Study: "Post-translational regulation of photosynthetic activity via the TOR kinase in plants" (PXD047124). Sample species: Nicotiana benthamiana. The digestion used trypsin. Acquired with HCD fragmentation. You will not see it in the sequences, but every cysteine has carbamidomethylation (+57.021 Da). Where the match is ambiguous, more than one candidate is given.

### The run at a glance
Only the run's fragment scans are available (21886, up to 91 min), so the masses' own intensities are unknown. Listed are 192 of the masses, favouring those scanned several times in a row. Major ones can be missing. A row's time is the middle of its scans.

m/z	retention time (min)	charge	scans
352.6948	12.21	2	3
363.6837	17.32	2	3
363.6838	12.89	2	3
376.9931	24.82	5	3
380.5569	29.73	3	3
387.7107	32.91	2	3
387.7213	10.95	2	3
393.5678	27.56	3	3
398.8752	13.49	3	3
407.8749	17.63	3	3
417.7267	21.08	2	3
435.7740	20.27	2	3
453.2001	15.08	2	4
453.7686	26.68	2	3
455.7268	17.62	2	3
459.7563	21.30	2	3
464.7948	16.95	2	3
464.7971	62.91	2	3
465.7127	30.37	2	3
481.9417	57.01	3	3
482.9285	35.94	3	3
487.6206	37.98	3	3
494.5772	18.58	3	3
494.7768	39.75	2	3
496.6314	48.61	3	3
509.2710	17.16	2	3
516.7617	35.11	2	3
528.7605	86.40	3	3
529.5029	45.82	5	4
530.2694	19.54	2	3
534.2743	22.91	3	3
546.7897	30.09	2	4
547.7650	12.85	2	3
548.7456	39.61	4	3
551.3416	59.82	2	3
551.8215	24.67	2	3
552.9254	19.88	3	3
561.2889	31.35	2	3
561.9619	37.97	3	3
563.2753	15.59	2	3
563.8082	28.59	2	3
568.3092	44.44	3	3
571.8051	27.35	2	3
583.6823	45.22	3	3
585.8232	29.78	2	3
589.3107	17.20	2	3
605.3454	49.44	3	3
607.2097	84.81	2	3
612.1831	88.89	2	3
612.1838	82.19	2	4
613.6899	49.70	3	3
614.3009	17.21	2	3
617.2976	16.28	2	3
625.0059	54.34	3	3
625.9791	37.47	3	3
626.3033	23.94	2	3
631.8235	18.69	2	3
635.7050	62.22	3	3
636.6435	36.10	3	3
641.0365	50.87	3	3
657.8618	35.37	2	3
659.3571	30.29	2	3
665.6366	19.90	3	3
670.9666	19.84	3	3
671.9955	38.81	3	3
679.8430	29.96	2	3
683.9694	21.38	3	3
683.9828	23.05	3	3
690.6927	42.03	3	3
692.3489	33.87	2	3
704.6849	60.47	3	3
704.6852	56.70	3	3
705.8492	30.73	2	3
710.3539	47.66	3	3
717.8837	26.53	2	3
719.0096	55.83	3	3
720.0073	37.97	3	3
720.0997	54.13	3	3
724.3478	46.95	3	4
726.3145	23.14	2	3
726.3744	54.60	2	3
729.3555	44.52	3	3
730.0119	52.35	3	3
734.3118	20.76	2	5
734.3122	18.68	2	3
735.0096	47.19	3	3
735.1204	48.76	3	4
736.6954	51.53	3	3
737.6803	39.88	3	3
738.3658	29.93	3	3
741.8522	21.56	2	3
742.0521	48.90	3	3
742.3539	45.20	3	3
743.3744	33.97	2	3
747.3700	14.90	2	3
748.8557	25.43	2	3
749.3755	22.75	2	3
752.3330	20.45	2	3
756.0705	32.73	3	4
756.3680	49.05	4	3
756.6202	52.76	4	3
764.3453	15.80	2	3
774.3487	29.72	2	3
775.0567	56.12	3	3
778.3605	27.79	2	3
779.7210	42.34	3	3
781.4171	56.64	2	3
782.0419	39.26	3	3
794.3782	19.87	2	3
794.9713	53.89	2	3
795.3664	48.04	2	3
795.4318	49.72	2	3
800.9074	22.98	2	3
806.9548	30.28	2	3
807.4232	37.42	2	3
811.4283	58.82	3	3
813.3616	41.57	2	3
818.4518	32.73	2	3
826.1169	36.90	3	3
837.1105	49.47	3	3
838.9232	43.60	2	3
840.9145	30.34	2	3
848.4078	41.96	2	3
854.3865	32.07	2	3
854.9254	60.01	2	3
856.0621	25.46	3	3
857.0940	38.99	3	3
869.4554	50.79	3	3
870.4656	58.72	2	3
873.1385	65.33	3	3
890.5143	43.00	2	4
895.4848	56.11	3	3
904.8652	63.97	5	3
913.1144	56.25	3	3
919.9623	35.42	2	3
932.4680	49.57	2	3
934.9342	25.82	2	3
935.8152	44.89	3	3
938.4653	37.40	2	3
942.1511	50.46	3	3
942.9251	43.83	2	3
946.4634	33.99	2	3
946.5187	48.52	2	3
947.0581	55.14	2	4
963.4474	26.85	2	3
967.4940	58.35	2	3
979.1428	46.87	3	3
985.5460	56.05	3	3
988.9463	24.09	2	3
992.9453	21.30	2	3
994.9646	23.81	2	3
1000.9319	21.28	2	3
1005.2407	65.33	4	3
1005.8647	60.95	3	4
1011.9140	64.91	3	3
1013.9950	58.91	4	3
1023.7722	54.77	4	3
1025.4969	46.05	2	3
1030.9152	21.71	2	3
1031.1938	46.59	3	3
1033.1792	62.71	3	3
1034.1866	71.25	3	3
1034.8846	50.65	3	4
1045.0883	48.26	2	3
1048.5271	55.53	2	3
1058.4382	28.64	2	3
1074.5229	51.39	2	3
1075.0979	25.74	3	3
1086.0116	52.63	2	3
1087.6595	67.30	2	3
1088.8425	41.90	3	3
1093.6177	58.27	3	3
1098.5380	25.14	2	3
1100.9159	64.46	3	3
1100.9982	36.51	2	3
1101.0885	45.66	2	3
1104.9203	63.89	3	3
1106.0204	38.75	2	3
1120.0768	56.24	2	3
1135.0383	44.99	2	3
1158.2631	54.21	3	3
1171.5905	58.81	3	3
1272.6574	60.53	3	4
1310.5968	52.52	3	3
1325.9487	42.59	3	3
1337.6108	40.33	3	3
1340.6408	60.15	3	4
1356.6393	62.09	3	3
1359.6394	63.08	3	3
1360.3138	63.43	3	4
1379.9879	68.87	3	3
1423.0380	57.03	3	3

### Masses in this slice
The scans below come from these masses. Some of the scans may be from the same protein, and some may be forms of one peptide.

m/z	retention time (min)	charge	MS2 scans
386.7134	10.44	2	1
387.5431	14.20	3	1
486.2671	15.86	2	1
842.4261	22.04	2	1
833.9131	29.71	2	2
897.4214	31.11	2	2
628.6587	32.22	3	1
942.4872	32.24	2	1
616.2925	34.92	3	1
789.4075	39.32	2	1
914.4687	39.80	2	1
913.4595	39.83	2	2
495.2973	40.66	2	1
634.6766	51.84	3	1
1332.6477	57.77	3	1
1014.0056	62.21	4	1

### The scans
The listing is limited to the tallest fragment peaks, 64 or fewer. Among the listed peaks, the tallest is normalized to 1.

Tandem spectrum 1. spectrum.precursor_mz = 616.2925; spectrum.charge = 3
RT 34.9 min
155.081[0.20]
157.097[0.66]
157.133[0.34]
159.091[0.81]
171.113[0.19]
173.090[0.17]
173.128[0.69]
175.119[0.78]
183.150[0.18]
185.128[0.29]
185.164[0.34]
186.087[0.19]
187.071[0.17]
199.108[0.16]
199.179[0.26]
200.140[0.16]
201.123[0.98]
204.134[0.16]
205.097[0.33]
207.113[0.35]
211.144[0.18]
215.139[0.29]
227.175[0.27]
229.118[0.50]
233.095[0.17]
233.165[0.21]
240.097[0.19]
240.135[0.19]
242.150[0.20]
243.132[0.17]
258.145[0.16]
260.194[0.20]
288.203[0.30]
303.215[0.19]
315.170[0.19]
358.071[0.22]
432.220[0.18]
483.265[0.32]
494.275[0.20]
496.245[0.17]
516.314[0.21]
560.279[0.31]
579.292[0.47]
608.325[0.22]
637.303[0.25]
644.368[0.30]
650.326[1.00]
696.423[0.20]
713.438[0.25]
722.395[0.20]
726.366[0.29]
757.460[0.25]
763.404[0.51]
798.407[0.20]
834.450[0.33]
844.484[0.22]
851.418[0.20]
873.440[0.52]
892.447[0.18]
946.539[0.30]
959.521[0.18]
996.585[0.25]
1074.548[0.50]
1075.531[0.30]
Fragment matches: 175.119 is y1, 432.220 is y3, 579.292 is y4, 650.326 is y5, 763.404 is y6, 834.450 is y7, 201.123 is b2, 315.170 is b3, 173.128 is a2
Proposed sequence: SINAGDYEYAIAFQER, confident
Protein: Geranylgeranyl diphosphate reductase, chloroplastic (CHLP, Q9ZS34, Nicotiana tabacum)

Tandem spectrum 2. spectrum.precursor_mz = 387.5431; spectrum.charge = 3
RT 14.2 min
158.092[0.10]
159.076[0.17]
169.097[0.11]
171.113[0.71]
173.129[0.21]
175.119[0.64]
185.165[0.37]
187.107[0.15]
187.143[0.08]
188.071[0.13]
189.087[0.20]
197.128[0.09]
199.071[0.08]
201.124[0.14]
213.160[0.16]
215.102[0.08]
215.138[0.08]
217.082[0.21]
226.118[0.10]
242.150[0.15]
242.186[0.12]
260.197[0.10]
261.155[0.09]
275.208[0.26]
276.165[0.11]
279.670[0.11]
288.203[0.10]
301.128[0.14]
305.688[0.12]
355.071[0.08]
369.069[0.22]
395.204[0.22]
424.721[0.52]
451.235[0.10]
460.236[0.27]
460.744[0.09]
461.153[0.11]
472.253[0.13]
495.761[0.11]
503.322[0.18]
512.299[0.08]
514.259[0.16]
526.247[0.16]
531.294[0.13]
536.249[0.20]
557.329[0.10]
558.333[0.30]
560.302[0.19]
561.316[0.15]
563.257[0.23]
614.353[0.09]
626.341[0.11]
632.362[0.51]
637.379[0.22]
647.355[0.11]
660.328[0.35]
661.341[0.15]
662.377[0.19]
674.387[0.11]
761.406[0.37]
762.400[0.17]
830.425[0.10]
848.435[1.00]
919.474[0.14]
Fragment matches: 275.208 is y2, 503.322 is y4, 632.362 is y5, 761.406 is y6, 848.435 is y7, 424.721 is y7 2+, 919.474 is y8, 460.236 is y8 2+, 495.761 is y9 2+, 171.113 is b2, 242.150 is b3, 614.353 is y5-H2O, 830.425 is y7-H2O, 451.235 is y8-H2O 2+, 461.153 is internal-SEED
Proposed sequence: GLAASEEDLKK, confident
Protein: Harpin binding protein 1 (HBP1, E0X584, Nicotiana benthamiana)

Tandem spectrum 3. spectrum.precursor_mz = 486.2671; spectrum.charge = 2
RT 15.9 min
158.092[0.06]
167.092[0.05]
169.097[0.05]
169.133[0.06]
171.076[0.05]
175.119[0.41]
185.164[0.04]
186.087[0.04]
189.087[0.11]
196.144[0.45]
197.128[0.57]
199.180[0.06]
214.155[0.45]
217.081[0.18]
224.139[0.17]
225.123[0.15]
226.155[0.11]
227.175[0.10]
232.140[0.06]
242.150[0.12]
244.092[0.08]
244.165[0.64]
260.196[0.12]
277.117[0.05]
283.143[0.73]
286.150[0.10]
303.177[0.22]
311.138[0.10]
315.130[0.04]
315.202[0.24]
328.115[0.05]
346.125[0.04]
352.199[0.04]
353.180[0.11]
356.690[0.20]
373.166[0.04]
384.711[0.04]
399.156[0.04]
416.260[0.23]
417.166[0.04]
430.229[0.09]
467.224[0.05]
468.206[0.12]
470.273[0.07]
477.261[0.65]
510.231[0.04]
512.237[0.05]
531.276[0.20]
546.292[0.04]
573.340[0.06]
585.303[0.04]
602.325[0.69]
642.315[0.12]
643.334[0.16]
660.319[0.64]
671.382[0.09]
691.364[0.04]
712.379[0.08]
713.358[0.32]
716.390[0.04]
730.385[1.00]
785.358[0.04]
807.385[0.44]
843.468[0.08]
Fragment matches: 175.119 is y1, 303.177 is y2, 416.260 is y3, 602.325 is y5, 730.385 is y6, 843.468 is y7, 242.150 is b2, 158.092 is y1-NH3, 286.150 is y2-NH3, 470.273 is y4-NH3, 585.303 is y5-NH3, 712.379 is y6-H2O, 713.358 is y6-NH3, 356.690 is y6-H2O 2+, 224.139 is b2-H2O, 225.123 is b2-NH3, 352.199 is b3-H2O, 353.180 is b3-NH3, 467.224 is b4-H2O, 468.206 is b4-NH3, 214.155 is a2, 477.261 is parent-H2O 2+, 244.092 is internal-QD, 315.130 is internal-QDA
Proposed sequence: QIQDALQR, confident
Protein: V-type proton ATPase subunit a (LOC107799704, A0A1S4AP74, Nicotiana tabacum)
Looks chimeric with: YFETDAPK [z=2] - 244.165 is y2, 311.138 is b2, 315.202 is y3, 430.229 is y4, 531.276 is y5, 660.319 is y6, 807.385 is y7

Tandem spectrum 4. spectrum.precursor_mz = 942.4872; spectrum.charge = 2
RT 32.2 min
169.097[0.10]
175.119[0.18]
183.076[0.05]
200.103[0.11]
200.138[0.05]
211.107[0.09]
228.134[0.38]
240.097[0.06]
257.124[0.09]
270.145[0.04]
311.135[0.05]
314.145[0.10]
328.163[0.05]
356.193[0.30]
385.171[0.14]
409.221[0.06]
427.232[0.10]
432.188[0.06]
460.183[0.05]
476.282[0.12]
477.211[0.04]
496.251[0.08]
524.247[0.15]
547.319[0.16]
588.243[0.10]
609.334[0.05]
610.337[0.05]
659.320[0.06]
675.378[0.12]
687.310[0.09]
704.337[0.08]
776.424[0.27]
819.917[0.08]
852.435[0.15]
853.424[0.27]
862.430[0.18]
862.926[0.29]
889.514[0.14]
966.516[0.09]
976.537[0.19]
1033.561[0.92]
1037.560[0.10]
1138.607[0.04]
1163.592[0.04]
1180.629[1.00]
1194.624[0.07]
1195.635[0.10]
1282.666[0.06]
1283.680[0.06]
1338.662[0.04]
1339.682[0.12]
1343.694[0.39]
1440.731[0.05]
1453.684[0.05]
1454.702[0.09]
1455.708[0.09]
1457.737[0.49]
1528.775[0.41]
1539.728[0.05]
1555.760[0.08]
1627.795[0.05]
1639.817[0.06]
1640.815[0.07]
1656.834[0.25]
Fragment matches: 175.119 is y1, 476.282 is y4, 547.319 is y5, 675.378 is y6, 776.424 is y7, 889.514 is y8, 976.537 is y9, 1033.561 is y10, 1180.629 is y11, 1343.694 is y12, 1457.737 is y13, 1528.775 is y14, 1656.834 is y15, 228.134 is b2, 356.193 is b3, 427.232 is b4, 704.337 is b6, 1639.817 is y15-NH3, 819.917 is y15-H2O 2+, 211.107 is b2-NH3, 409.221 is b4-H2O, 524.247 is b5-NH3, 687.310 is b6-NH3, 200.138 is a2, 200.103 is internal-QA, 257.124 is internal-QQ, 314.145 is internal-QAN, 328.163 is internal-QQA, 477.211 is internal-QANY, 1640.815 is y15-NH3 iso1
Proposed sequence: VQQANYFGSLTQASTIR, confident
Protein: Inositol-3-phosphate synthase (Q9LW96, Nicotiana tabacum)

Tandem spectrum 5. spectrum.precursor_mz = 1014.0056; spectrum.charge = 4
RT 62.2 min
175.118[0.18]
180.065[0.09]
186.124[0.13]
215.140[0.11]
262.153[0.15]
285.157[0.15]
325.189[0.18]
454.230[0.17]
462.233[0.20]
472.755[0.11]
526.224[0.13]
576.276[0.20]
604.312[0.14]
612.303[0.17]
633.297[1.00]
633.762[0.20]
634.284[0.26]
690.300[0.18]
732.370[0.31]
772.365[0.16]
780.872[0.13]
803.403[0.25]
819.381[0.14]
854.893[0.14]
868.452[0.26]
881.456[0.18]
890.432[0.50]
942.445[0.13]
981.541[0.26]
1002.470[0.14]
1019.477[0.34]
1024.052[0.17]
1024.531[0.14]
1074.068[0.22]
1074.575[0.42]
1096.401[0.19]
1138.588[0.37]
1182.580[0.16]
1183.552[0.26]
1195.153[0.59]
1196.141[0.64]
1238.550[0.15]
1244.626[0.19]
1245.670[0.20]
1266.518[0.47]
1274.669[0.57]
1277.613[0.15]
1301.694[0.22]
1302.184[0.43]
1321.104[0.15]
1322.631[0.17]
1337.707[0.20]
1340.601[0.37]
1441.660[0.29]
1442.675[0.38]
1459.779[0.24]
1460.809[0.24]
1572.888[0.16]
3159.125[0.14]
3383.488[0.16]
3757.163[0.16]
Fragment matches: 175.118 is y1, 1274.669 is y10, 1459.779 is y12, 1572.888 is y13, 1074.068 is y19 2+, 1138.588 is y20 2+, 1195.153 is y21 2+, 1302.184 is y23 2+, 868.452 is y23 3+, 1337.707 is y24 2+, 1096.401 is b11, 1266.518 is b13, 186.124 is y3-H2O 2+, 1074.575 is y19 2+ iso1
Proposed sequence: TDSEGGFESDAVAIAN(deam)VLETSSAEVIGKPYYYLSVLTR, tentative; TDSEGGFESDAVAIANVLETSSAEVIGKPYYYLSVLTR at M+1, tentative
Protein: a variant or close relative of Oxygen-evolving enhancer protein 2-2, chloroplastic (PSBP2, P18212, Nicotiana tabacum)

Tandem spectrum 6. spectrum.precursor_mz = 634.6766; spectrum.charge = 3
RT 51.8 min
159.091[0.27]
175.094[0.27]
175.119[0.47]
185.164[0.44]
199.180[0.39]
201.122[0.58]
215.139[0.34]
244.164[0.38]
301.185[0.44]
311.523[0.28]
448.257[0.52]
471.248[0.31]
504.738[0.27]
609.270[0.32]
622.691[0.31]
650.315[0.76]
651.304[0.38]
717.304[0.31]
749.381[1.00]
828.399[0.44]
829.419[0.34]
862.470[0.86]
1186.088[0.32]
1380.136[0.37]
Fragment matches: 244.164 is y2, 301.185 is y3, 448.257 is y4, 650.315 is y6, 749.381 is y7, 862.470 is y8, 828.399 is b7, 185.164 is a2, 471.248 is internal-LDEL
Proposed sequence: VLDELEEVLLVSDFGPK, fairly confident
Protein: Cell division protein FtsY homolog, chloroplastic (LOC104212799, A0A1U7V239, Nicotiana sylvestris)

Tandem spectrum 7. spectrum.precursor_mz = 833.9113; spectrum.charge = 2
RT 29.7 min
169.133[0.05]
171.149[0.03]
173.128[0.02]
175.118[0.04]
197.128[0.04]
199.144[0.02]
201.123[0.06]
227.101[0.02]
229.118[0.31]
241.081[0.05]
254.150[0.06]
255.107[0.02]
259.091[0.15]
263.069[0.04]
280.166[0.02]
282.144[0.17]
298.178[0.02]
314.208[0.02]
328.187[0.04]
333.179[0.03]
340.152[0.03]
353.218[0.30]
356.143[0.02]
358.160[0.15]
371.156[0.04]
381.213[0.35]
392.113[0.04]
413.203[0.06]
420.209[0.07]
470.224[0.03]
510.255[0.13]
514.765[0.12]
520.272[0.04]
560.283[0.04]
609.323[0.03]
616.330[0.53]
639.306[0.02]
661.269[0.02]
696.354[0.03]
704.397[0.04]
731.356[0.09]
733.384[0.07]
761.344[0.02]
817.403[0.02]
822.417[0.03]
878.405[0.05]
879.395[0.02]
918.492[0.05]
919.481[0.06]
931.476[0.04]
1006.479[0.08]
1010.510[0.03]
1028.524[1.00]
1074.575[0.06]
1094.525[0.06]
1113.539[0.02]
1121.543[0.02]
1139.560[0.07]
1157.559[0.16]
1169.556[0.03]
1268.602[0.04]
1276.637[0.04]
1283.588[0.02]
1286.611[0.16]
Fragment matches: 333.179 is y3, 420.209 is y4, 616.330 is y6, 731.356 is y7, 931.476 is y9, 1028.524 is y10, 514.765 is y10 2+, 1157.559 is y11, 1286.611 is y12, 282.144 is b3, 381.213 is b4, 510.255 is b5, 1010.510 is y10-H2O, 1139.560 is y11-H2O, 1268.602 is y12-H2O, 817.403 is b8-H2O, 254.150 is a3, 353.218 is a4, 169.133 is internal-PV-CO, 171.149 is internal-VV-CO, 173.128 is internal-VT-CO, 197.128 is internal-PV, 199.144 is internal-VV, 201.123 is internal-VT, 227.101 is internal-EP, 229.118 is internal-VE, 241.081 is internal-EE-H2O, 259.091 is internal-EE, 280.166 is internal-PVT-H2O, 298.178 is internal-PVT, 328.187 is internal-VVE, 340.152 is internal-VEE-H2O, 356.143 is internal-EEP, 358.160 is internal-VEE, 413.203 is internal-PVTD, 470.224 is internal-PVSGE, 609.323 is internal-PVTDPV
Proposed sequence: (pyro)-QAVVEEPVTDPVSGEK, confident
Protein: V-type proton ATPase subunit a (LOC107799704, A0A1S4AP74, Nicotiana tabacum)

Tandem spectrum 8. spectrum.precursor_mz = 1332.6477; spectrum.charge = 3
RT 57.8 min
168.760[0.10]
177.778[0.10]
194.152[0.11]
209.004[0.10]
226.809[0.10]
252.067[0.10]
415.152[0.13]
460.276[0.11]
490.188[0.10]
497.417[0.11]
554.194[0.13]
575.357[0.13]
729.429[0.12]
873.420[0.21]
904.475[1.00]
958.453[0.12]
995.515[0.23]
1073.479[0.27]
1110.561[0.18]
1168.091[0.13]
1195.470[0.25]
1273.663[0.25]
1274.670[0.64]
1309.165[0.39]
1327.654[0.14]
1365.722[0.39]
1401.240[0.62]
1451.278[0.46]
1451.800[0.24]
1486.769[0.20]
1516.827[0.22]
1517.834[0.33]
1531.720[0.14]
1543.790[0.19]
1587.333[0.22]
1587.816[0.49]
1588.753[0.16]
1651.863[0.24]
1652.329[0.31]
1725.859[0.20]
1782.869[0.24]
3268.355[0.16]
Fragment matches: 575.357 is y5, 1274.670 is y10, 1516.827 is y13, 995.515 is y18 2+, 1110.561 is y20 2+, 1273.663 is y23 2+, 1309.165 is y24 2+, 1365.722 is y25 2+, 1401.240 is y26 2+, 1543.790 is y29 2+, 1587.333 is y30 2+, 1651.863 is y31 2+, 1195.470 is b12, 415.152 is b4-H2O, 1517.834 is y13 iso1
Proposed sequence: TDSEGGFESDAVAIANVLETSSAEVGGKPYYYLSVLTR, fairly confident
Protein: Oxygen-evolving enhancer protein 2-2, chloroplastic (PSBP2, P18212, Nicotiana tabacum)

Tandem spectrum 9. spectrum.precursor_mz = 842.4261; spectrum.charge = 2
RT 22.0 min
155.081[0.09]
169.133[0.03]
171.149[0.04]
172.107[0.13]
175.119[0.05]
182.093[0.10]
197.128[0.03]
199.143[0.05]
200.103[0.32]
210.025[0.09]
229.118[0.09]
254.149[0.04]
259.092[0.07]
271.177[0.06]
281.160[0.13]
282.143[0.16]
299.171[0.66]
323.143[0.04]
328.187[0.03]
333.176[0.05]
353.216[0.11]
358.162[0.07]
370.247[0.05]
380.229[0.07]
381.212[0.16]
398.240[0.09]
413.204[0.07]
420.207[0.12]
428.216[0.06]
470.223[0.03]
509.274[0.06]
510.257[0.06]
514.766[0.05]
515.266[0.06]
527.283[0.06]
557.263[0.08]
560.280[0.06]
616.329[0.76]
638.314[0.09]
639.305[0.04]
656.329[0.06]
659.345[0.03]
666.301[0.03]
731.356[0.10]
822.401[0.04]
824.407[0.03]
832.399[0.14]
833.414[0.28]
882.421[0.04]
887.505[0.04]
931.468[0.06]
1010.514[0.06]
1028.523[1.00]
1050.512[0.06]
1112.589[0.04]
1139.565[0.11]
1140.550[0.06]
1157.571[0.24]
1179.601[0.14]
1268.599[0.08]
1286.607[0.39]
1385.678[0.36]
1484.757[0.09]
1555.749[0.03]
Compared with scan 7, the neutral mass is about 17.03 Da heavier. The peaks in common include that scan's y4, y6, y7, y9, y10, y10 2+, y11 and y12. Shifted by that mass: scan 7's b3 to 299.171, b4 to 398.240, b5 to 527.283.
Fragment matches: 333.176 is y3, 420.207 is y4, 616.329 is y6, 731.356 is y7, 832.399 is y8, 931.468 is y9, 1028.523 is y10, 514.766 is y10 2+, 1157.571 is y11, 1286.607 is y12, 1385.678 is y13, 1484.757 is y14, 200.103 is b2, 299.171 is b3, 398.240 is b4, 527.283 is b5, 656.329 is b6, 1010.514 is y10-H2O, 1139.565 is y11-H2O, 1140.550 is y11-NH3, 1268.599 is y12-H2O, 182.093 is b2-H2O, 281.160 is b3-H2O, 282.143 is b3-NH3, 380.229 is b4-H2O, 381.212 is b4-NH3, 509.274 is b5-H2O, 510.257 is b5-NH3, 638.314 is b6-H2O, 1050.512 is b10-H2O, 172.107 is a2, 271.177 is a3, 370.247 is a4, 833.414 is parent-H2O 2+, 169.133 is internal-PV-CO, 171.149 is internal-VV-CO, 197.128 is internal-PV, 199.143 is internal-VV, 229.118 is internal-VE, 259.092 is internal-EE, 328.187 is internal-VVE, 358.162 is internal-VEE, 413.204 is internal-PVTD, 470.223 is internal-PVSGE, 515.266 is y10 2+ iso1
Proposed sequence: QAVVEEPVTDPVSGEK, confident
Protein: V-type proton ATPase subunit a (LOC107799704, A0A1S4AP74, Nicotiana tabacum)

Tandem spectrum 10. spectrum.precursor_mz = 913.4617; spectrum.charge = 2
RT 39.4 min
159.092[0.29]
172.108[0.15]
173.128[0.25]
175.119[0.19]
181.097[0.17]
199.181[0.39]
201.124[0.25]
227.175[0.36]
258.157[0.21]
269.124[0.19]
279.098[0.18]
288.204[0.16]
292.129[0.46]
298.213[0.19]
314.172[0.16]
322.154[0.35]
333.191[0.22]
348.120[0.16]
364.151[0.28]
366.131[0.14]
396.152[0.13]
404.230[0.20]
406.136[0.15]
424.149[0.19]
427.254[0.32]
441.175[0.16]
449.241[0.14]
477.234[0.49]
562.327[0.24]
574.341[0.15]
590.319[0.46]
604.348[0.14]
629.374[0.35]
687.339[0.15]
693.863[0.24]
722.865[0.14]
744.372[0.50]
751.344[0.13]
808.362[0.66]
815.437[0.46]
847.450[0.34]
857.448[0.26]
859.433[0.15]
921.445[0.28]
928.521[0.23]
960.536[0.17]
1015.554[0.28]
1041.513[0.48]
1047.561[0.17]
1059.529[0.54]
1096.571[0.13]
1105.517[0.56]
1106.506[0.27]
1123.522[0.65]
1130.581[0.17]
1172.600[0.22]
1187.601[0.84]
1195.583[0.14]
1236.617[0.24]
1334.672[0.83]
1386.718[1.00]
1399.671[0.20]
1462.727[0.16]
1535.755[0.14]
Fragment matches: 175.119 is y1, 288.204 is y2, 629.374 is y6, 815.437 is y8, 928.521 is y9, 1015.554 is y10, 1130.581 is y11, 1187.601 is y12, 1334.672 is y13, 1462.727 is y14, 201.124 is b2, 722.865 is y14-H2O 2+, 173.128 is a2
Proposed sequence: SLYQFGDSLADAGNVIR, leaning

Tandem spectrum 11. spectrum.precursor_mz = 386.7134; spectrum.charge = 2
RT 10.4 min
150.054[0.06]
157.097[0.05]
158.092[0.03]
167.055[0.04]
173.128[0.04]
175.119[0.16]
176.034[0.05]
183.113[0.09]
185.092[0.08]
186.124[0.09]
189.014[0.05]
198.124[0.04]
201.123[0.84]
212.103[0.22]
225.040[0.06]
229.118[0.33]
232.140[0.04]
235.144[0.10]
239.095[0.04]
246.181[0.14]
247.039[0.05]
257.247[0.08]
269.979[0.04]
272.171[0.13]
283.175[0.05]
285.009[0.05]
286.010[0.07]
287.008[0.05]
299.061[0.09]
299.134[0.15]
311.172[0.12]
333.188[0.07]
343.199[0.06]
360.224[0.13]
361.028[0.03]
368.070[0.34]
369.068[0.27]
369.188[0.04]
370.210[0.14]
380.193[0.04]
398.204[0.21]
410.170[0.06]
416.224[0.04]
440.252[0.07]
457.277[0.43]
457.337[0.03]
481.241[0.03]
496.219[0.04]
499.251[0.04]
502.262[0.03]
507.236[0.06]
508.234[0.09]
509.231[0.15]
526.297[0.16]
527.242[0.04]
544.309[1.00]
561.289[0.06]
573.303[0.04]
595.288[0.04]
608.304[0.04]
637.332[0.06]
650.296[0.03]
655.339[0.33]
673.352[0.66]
Fragment matches: 246.181 is y2, 360.224 is y3, 457.277 is y4, 544.309 is y5, 673.352 is y6, 229.118 is b2, 527.242 is b5, 343.199 is y3-NH3, 440.252 is y4-NH3, 526.297 is y5-H2O, 655.339 is y6-H2O, 509.231 is b5-H2O, 608.304 is b6-H2O, 201.123 is a2, 499.251 is a5, 157.097 is internal-SP-CO, 185.092 is internal-SP, 212.103 is internal-PN, 299.134 is internal-SPN, 311.172 is internal-PNV, 398.204 is internal-SPNV
Proposed sequence: VESPNVK, confident
Protein: Inositol-3-phosphate synthase (Q9LW96, Nicotiana tabacum)

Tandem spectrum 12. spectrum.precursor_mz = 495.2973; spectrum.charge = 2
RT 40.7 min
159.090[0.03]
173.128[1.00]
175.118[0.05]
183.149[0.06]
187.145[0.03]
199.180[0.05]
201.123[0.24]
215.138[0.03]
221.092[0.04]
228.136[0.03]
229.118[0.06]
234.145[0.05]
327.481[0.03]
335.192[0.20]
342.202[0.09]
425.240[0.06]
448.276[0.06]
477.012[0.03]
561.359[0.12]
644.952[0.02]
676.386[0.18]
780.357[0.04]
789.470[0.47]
Fragment matches: 234.145 is y2, 335.192 is y3, 448.276 is y4, 561.359 is y5, 676.386 is y6, 789.470 is y7, 201.123 is b2, 173.128 is a2, 187.145 is internal-LT-CO, 215.138 is internal-LT, 229.118 is internal-LD, 342.202 is internal-ILD
Proposed sequence: SILDLLTSK, confident
Protein: Cell division protein FtsY homolog, chloroplastic (LOC104212799, A0A1U7V239, Nicotiana sylvestris)

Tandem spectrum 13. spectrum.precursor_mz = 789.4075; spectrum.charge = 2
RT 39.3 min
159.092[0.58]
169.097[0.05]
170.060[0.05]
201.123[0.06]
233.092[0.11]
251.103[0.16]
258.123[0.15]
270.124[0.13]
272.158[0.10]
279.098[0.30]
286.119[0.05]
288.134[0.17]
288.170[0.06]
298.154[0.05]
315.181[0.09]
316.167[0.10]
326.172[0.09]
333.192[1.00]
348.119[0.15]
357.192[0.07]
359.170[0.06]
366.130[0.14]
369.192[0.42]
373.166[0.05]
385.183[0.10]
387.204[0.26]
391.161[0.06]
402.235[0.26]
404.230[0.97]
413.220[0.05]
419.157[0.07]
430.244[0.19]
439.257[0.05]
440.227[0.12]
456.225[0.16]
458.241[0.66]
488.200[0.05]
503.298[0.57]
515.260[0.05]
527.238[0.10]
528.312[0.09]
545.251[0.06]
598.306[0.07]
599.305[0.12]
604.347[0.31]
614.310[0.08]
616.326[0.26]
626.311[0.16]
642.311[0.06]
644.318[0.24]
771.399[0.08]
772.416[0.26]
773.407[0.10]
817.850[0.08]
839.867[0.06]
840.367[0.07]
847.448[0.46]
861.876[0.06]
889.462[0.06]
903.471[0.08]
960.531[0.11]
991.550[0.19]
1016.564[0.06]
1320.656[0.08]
Fragment matches: 402.235 is y4, 991.550 is y9, 1320.656 is y12, 373.166 is b4, 488.200 is b5
Proposed sequence: SGIDDVSFIELPGTK, tentative
Protein: Harpin binding protein 1 (HBP1, E0X584, Nicotiana benthamiana), if the peptide is right

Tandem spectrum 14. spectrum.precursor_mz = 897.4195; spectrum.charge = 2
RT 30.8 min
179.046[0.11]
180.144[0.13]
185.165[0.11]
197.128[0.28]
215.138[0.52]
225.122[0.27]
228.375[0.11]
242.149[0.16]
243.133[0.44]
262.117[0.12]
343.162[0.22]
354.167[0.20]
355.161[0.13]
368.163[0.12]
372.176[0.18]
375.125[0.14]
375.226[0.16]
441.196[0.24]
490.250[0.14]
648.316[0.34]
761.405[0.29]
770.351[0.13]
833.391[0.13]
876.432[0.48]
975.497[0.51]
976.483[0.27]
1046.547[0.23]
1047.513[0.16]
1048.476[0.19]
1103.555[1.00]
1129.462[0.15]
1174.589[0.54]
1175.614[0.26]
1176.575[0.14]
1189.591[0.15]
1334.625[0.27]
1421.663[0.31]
Fragment matches: 375.226 is y3, 490.250 is y4, 648.316 is y6, 761.405 is y7, 876.432 is y8, 975.497 is y9, 1046.547 is y10, 1103.555 is y11, 1174.589 is y12, 1334.625 is y13, 1421.663 is y14, 243.133 is b2, 372.176 is b3, 225.122 is b2-H2O, 354.167 is b3-H2O, 441.196 is b4-H2O, 215.138 is a2, 343.162 is internal-GAVD
Proposed sequence: ELESCAGAVDLSADLDK at M+1, confident
Protein: a variant or close relative of Harpin binding protein 1 (HBP1, E0X584, Nicotiana benthamiana)

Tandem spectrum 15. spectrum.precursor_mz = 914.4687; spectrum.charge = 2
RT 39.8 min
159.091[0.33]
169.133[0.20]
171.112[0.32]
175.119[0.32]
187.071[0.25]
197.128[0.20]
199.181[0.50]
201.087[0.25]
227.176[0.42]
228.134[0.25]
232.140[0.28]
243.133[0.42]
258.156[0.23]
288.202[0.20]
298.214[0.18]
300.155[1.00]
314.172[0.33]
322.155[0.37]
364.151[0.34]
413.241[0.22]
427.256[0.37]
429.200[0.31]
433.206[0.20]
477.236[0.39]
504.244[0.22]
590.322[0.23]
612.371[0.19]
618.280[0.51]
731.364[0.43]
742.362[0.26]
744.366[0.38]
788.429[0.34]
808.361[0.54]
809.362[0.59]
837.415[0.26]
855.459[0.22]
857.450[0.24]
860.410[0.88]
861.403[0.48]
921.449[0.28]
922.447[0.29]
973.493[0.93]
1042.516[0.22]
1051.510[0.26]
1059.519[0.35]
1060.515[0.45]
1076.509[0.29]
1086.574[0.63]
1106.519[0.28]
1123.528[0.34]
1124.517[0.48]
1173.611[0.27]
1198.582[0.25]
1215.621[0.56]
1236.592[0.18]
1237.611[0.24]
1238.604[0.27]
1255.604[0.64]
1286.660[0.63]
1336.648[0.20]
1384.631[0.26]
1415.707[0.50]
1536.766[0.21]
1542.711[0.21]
Fragment matches: 433.206 is y4, 504.244 is y5, 618.280 is y6, 731.364 is y7, 860.410 is y8, 973.493 is y9, 1086.574 is y10, 1215.621 is y11, 1286.660 is y12, 1415.707 is y13, 171.112 is b2, 300.155 is b3, 413.241 is b4, 742.362 is b7, 855.459 is b8, 1198.582 is y11-NH3, 314.172 is internal-LEA, 427.256 is internal-AELI, 429.200 is internal-GELE
Proposed sequence: LGELEAELIEINANGDK, confident
Protein: V-type proton ATPase subunit a (LOC107799704, A0A1S4AP74, Nicotiana tabacum)

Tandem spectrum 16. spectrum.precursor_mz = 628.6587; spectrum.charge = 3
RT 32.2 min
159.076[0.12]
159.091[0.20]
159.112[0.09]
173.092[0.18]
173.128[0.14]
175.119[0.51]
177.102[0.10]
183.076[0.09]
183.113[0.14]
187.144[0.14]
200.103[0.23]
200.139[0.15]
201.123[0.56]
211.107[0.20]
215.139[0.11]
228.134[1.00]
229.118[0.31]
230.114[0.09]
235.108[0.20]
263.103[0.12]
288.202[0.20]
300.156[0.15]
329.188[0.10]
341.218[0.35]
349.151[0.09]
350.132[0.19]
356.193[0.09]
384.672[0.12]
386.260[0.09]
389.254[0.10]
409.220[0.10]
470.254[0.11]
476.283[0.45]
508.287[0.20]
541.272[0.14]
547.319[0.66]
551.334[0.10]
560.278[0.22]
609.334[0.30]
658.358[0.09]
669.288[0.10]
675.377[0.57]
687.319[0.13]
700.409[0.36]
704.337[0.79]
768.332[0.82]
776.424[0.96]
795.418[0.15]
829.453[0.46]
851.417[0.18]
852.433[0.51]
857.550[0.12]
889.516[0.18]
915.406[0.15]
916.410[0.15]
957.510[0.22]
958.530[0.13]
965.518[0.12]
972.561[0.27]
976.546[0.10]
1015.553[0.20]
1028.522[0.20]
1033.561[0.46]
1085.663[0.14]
The same neutral mass as scan 4, at another charge and at about the same time. The peaks in common include that scan's y1, y4, y5, y6, y7, y8, y9 and y10.
Fragment matches: 175.119 is y1, 288.202 is y2, 389.254 is y3, 476.283 is y4, 547.319 is y5, 675.377 is y6, 776.424 is y7, 889.516 is y8, 976.546 is y9, 1033.561 is y10, 228.134 is b2, 356.193 is b3, 541.272 is b5, 704.337 is b6, 658.358 is y6-NH3, 329.188 is y6-H2O 2+, 958.530 is y9-H2O, 1015.553 is y10-H2O, 211.107 is b2-NH3, 409.220 is b4-H2O, 200.139 is a2, 159.076 is internal-AS, 173.128 is internal-SL-CO, 183.113 is internal-SL-H2O, 187.144 is internal-LT-CO, 200.103 is internal-QA, 201.123 is internal-SL, 215.139 is internal-LT, 230.114 is internal-TQ, 349.151 is internal-ANY
Proposed sequence: VQQANYFGSLTQASTIR, confident
Protein: Inositol-3-phosphate synthase (Q9LW96, Nicotiana tabacum)

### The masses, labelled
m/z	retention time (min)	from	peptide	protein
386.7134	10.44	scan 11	VESPNVK	Inositol-3-phosphate synthase (Q9LW96)
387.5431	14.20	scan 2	GLAASEEDLKK	HBP1
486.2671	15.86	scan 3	QIQDALQR	V-type proton ATPase subunit a (A0A1S4AP74)
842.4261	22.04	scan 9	QAVVEEPVTDPVSGEK	V-type proton ATPase subunit a (A0A1S4AP74)
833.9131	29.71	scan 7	(pyro)-QAVVEEPVTDPVSGEK	V-type proton ATPase subunit a (A0A1S4AP74)
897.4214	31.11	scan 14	ELESCAGAVDLSADLDK at M+1	a variant or close relative of HBP1
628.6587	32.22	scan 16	VQQANYFGSLTQASTIR	Inositol-3-phosphate synthase (Q9LW96)
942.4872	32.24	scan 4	VQQANYFGSLTQASTIR	Inositol-3-phosphate synthase (Q9LW96)
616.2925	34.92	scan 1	SINAGDYEYAIAFQER	CHLP
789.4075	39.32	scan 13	SGIDDVSFIELPGTK (uncertain)	HBP1, if the peptide is right
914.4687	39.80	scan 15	LGELEAELIEINANGDK	V-type proton ATPase subunit a (A0A1S4AP74)
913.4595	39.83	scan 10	SLYQFGDSLADAGNVIR (uncertain)	-
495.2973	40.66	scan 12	SILDLLTSK	Cell division protein FtsY homolog, chloroplastic (A0A1U7V239)
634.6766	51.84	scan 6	VLDELEEVLLVSDFGPK	Cell division protein FtsY homolog, chloroplastic (A0A1U7V239)
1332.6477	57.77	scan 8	TDSEGGFESDAVAIANVLETSSAEVGGKPYYYLSVLTR	PSBP2
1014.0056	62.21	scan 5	TDSEGGFESDAVAIAN(deam)VLETSSAEVIGKPYYYLSVLTR (uncertain)	a variant or close relative of PSBP2

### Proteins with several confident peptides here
- Scans 2 and 14: 2 peptides of Harpin binding protein 1 (HBP1, E0X584, Nicotiana benthamiana) or of its close relatives. Scan 13 may belong here too.
- Scans 3, 7, 9 and 15: 3 peptides of V-type proton ATPase subunit a (LOC107799704, A0A1S4AP74, Nicotiana tabacum). These scans cover residues 109-125, 222-237 and 355-362 of its 819 residues.
- Scans 4, 11 and 16: 2 peptides of Inositol-3-phosphate synthase (Q9LW96, Nicotiana tabacum). These scans cover residues 8-14 and 96-112 of its 510 residues.
- Scans 5 and 8: 2 peptides of Oxygen-evolving enhancer protein 2-2, chloroplastic (PSBP2, P18212, Nicotiana tabacum) or of its close relatives.
- Scans 6 and 12: 2 peptides of Cell division protein FtsY homolog, chloroplastic (LOC104212799, A0A1U7V239, Nicotiana sylvestris). These scans cover residues 101-117 and 148-156 of its 371 residues.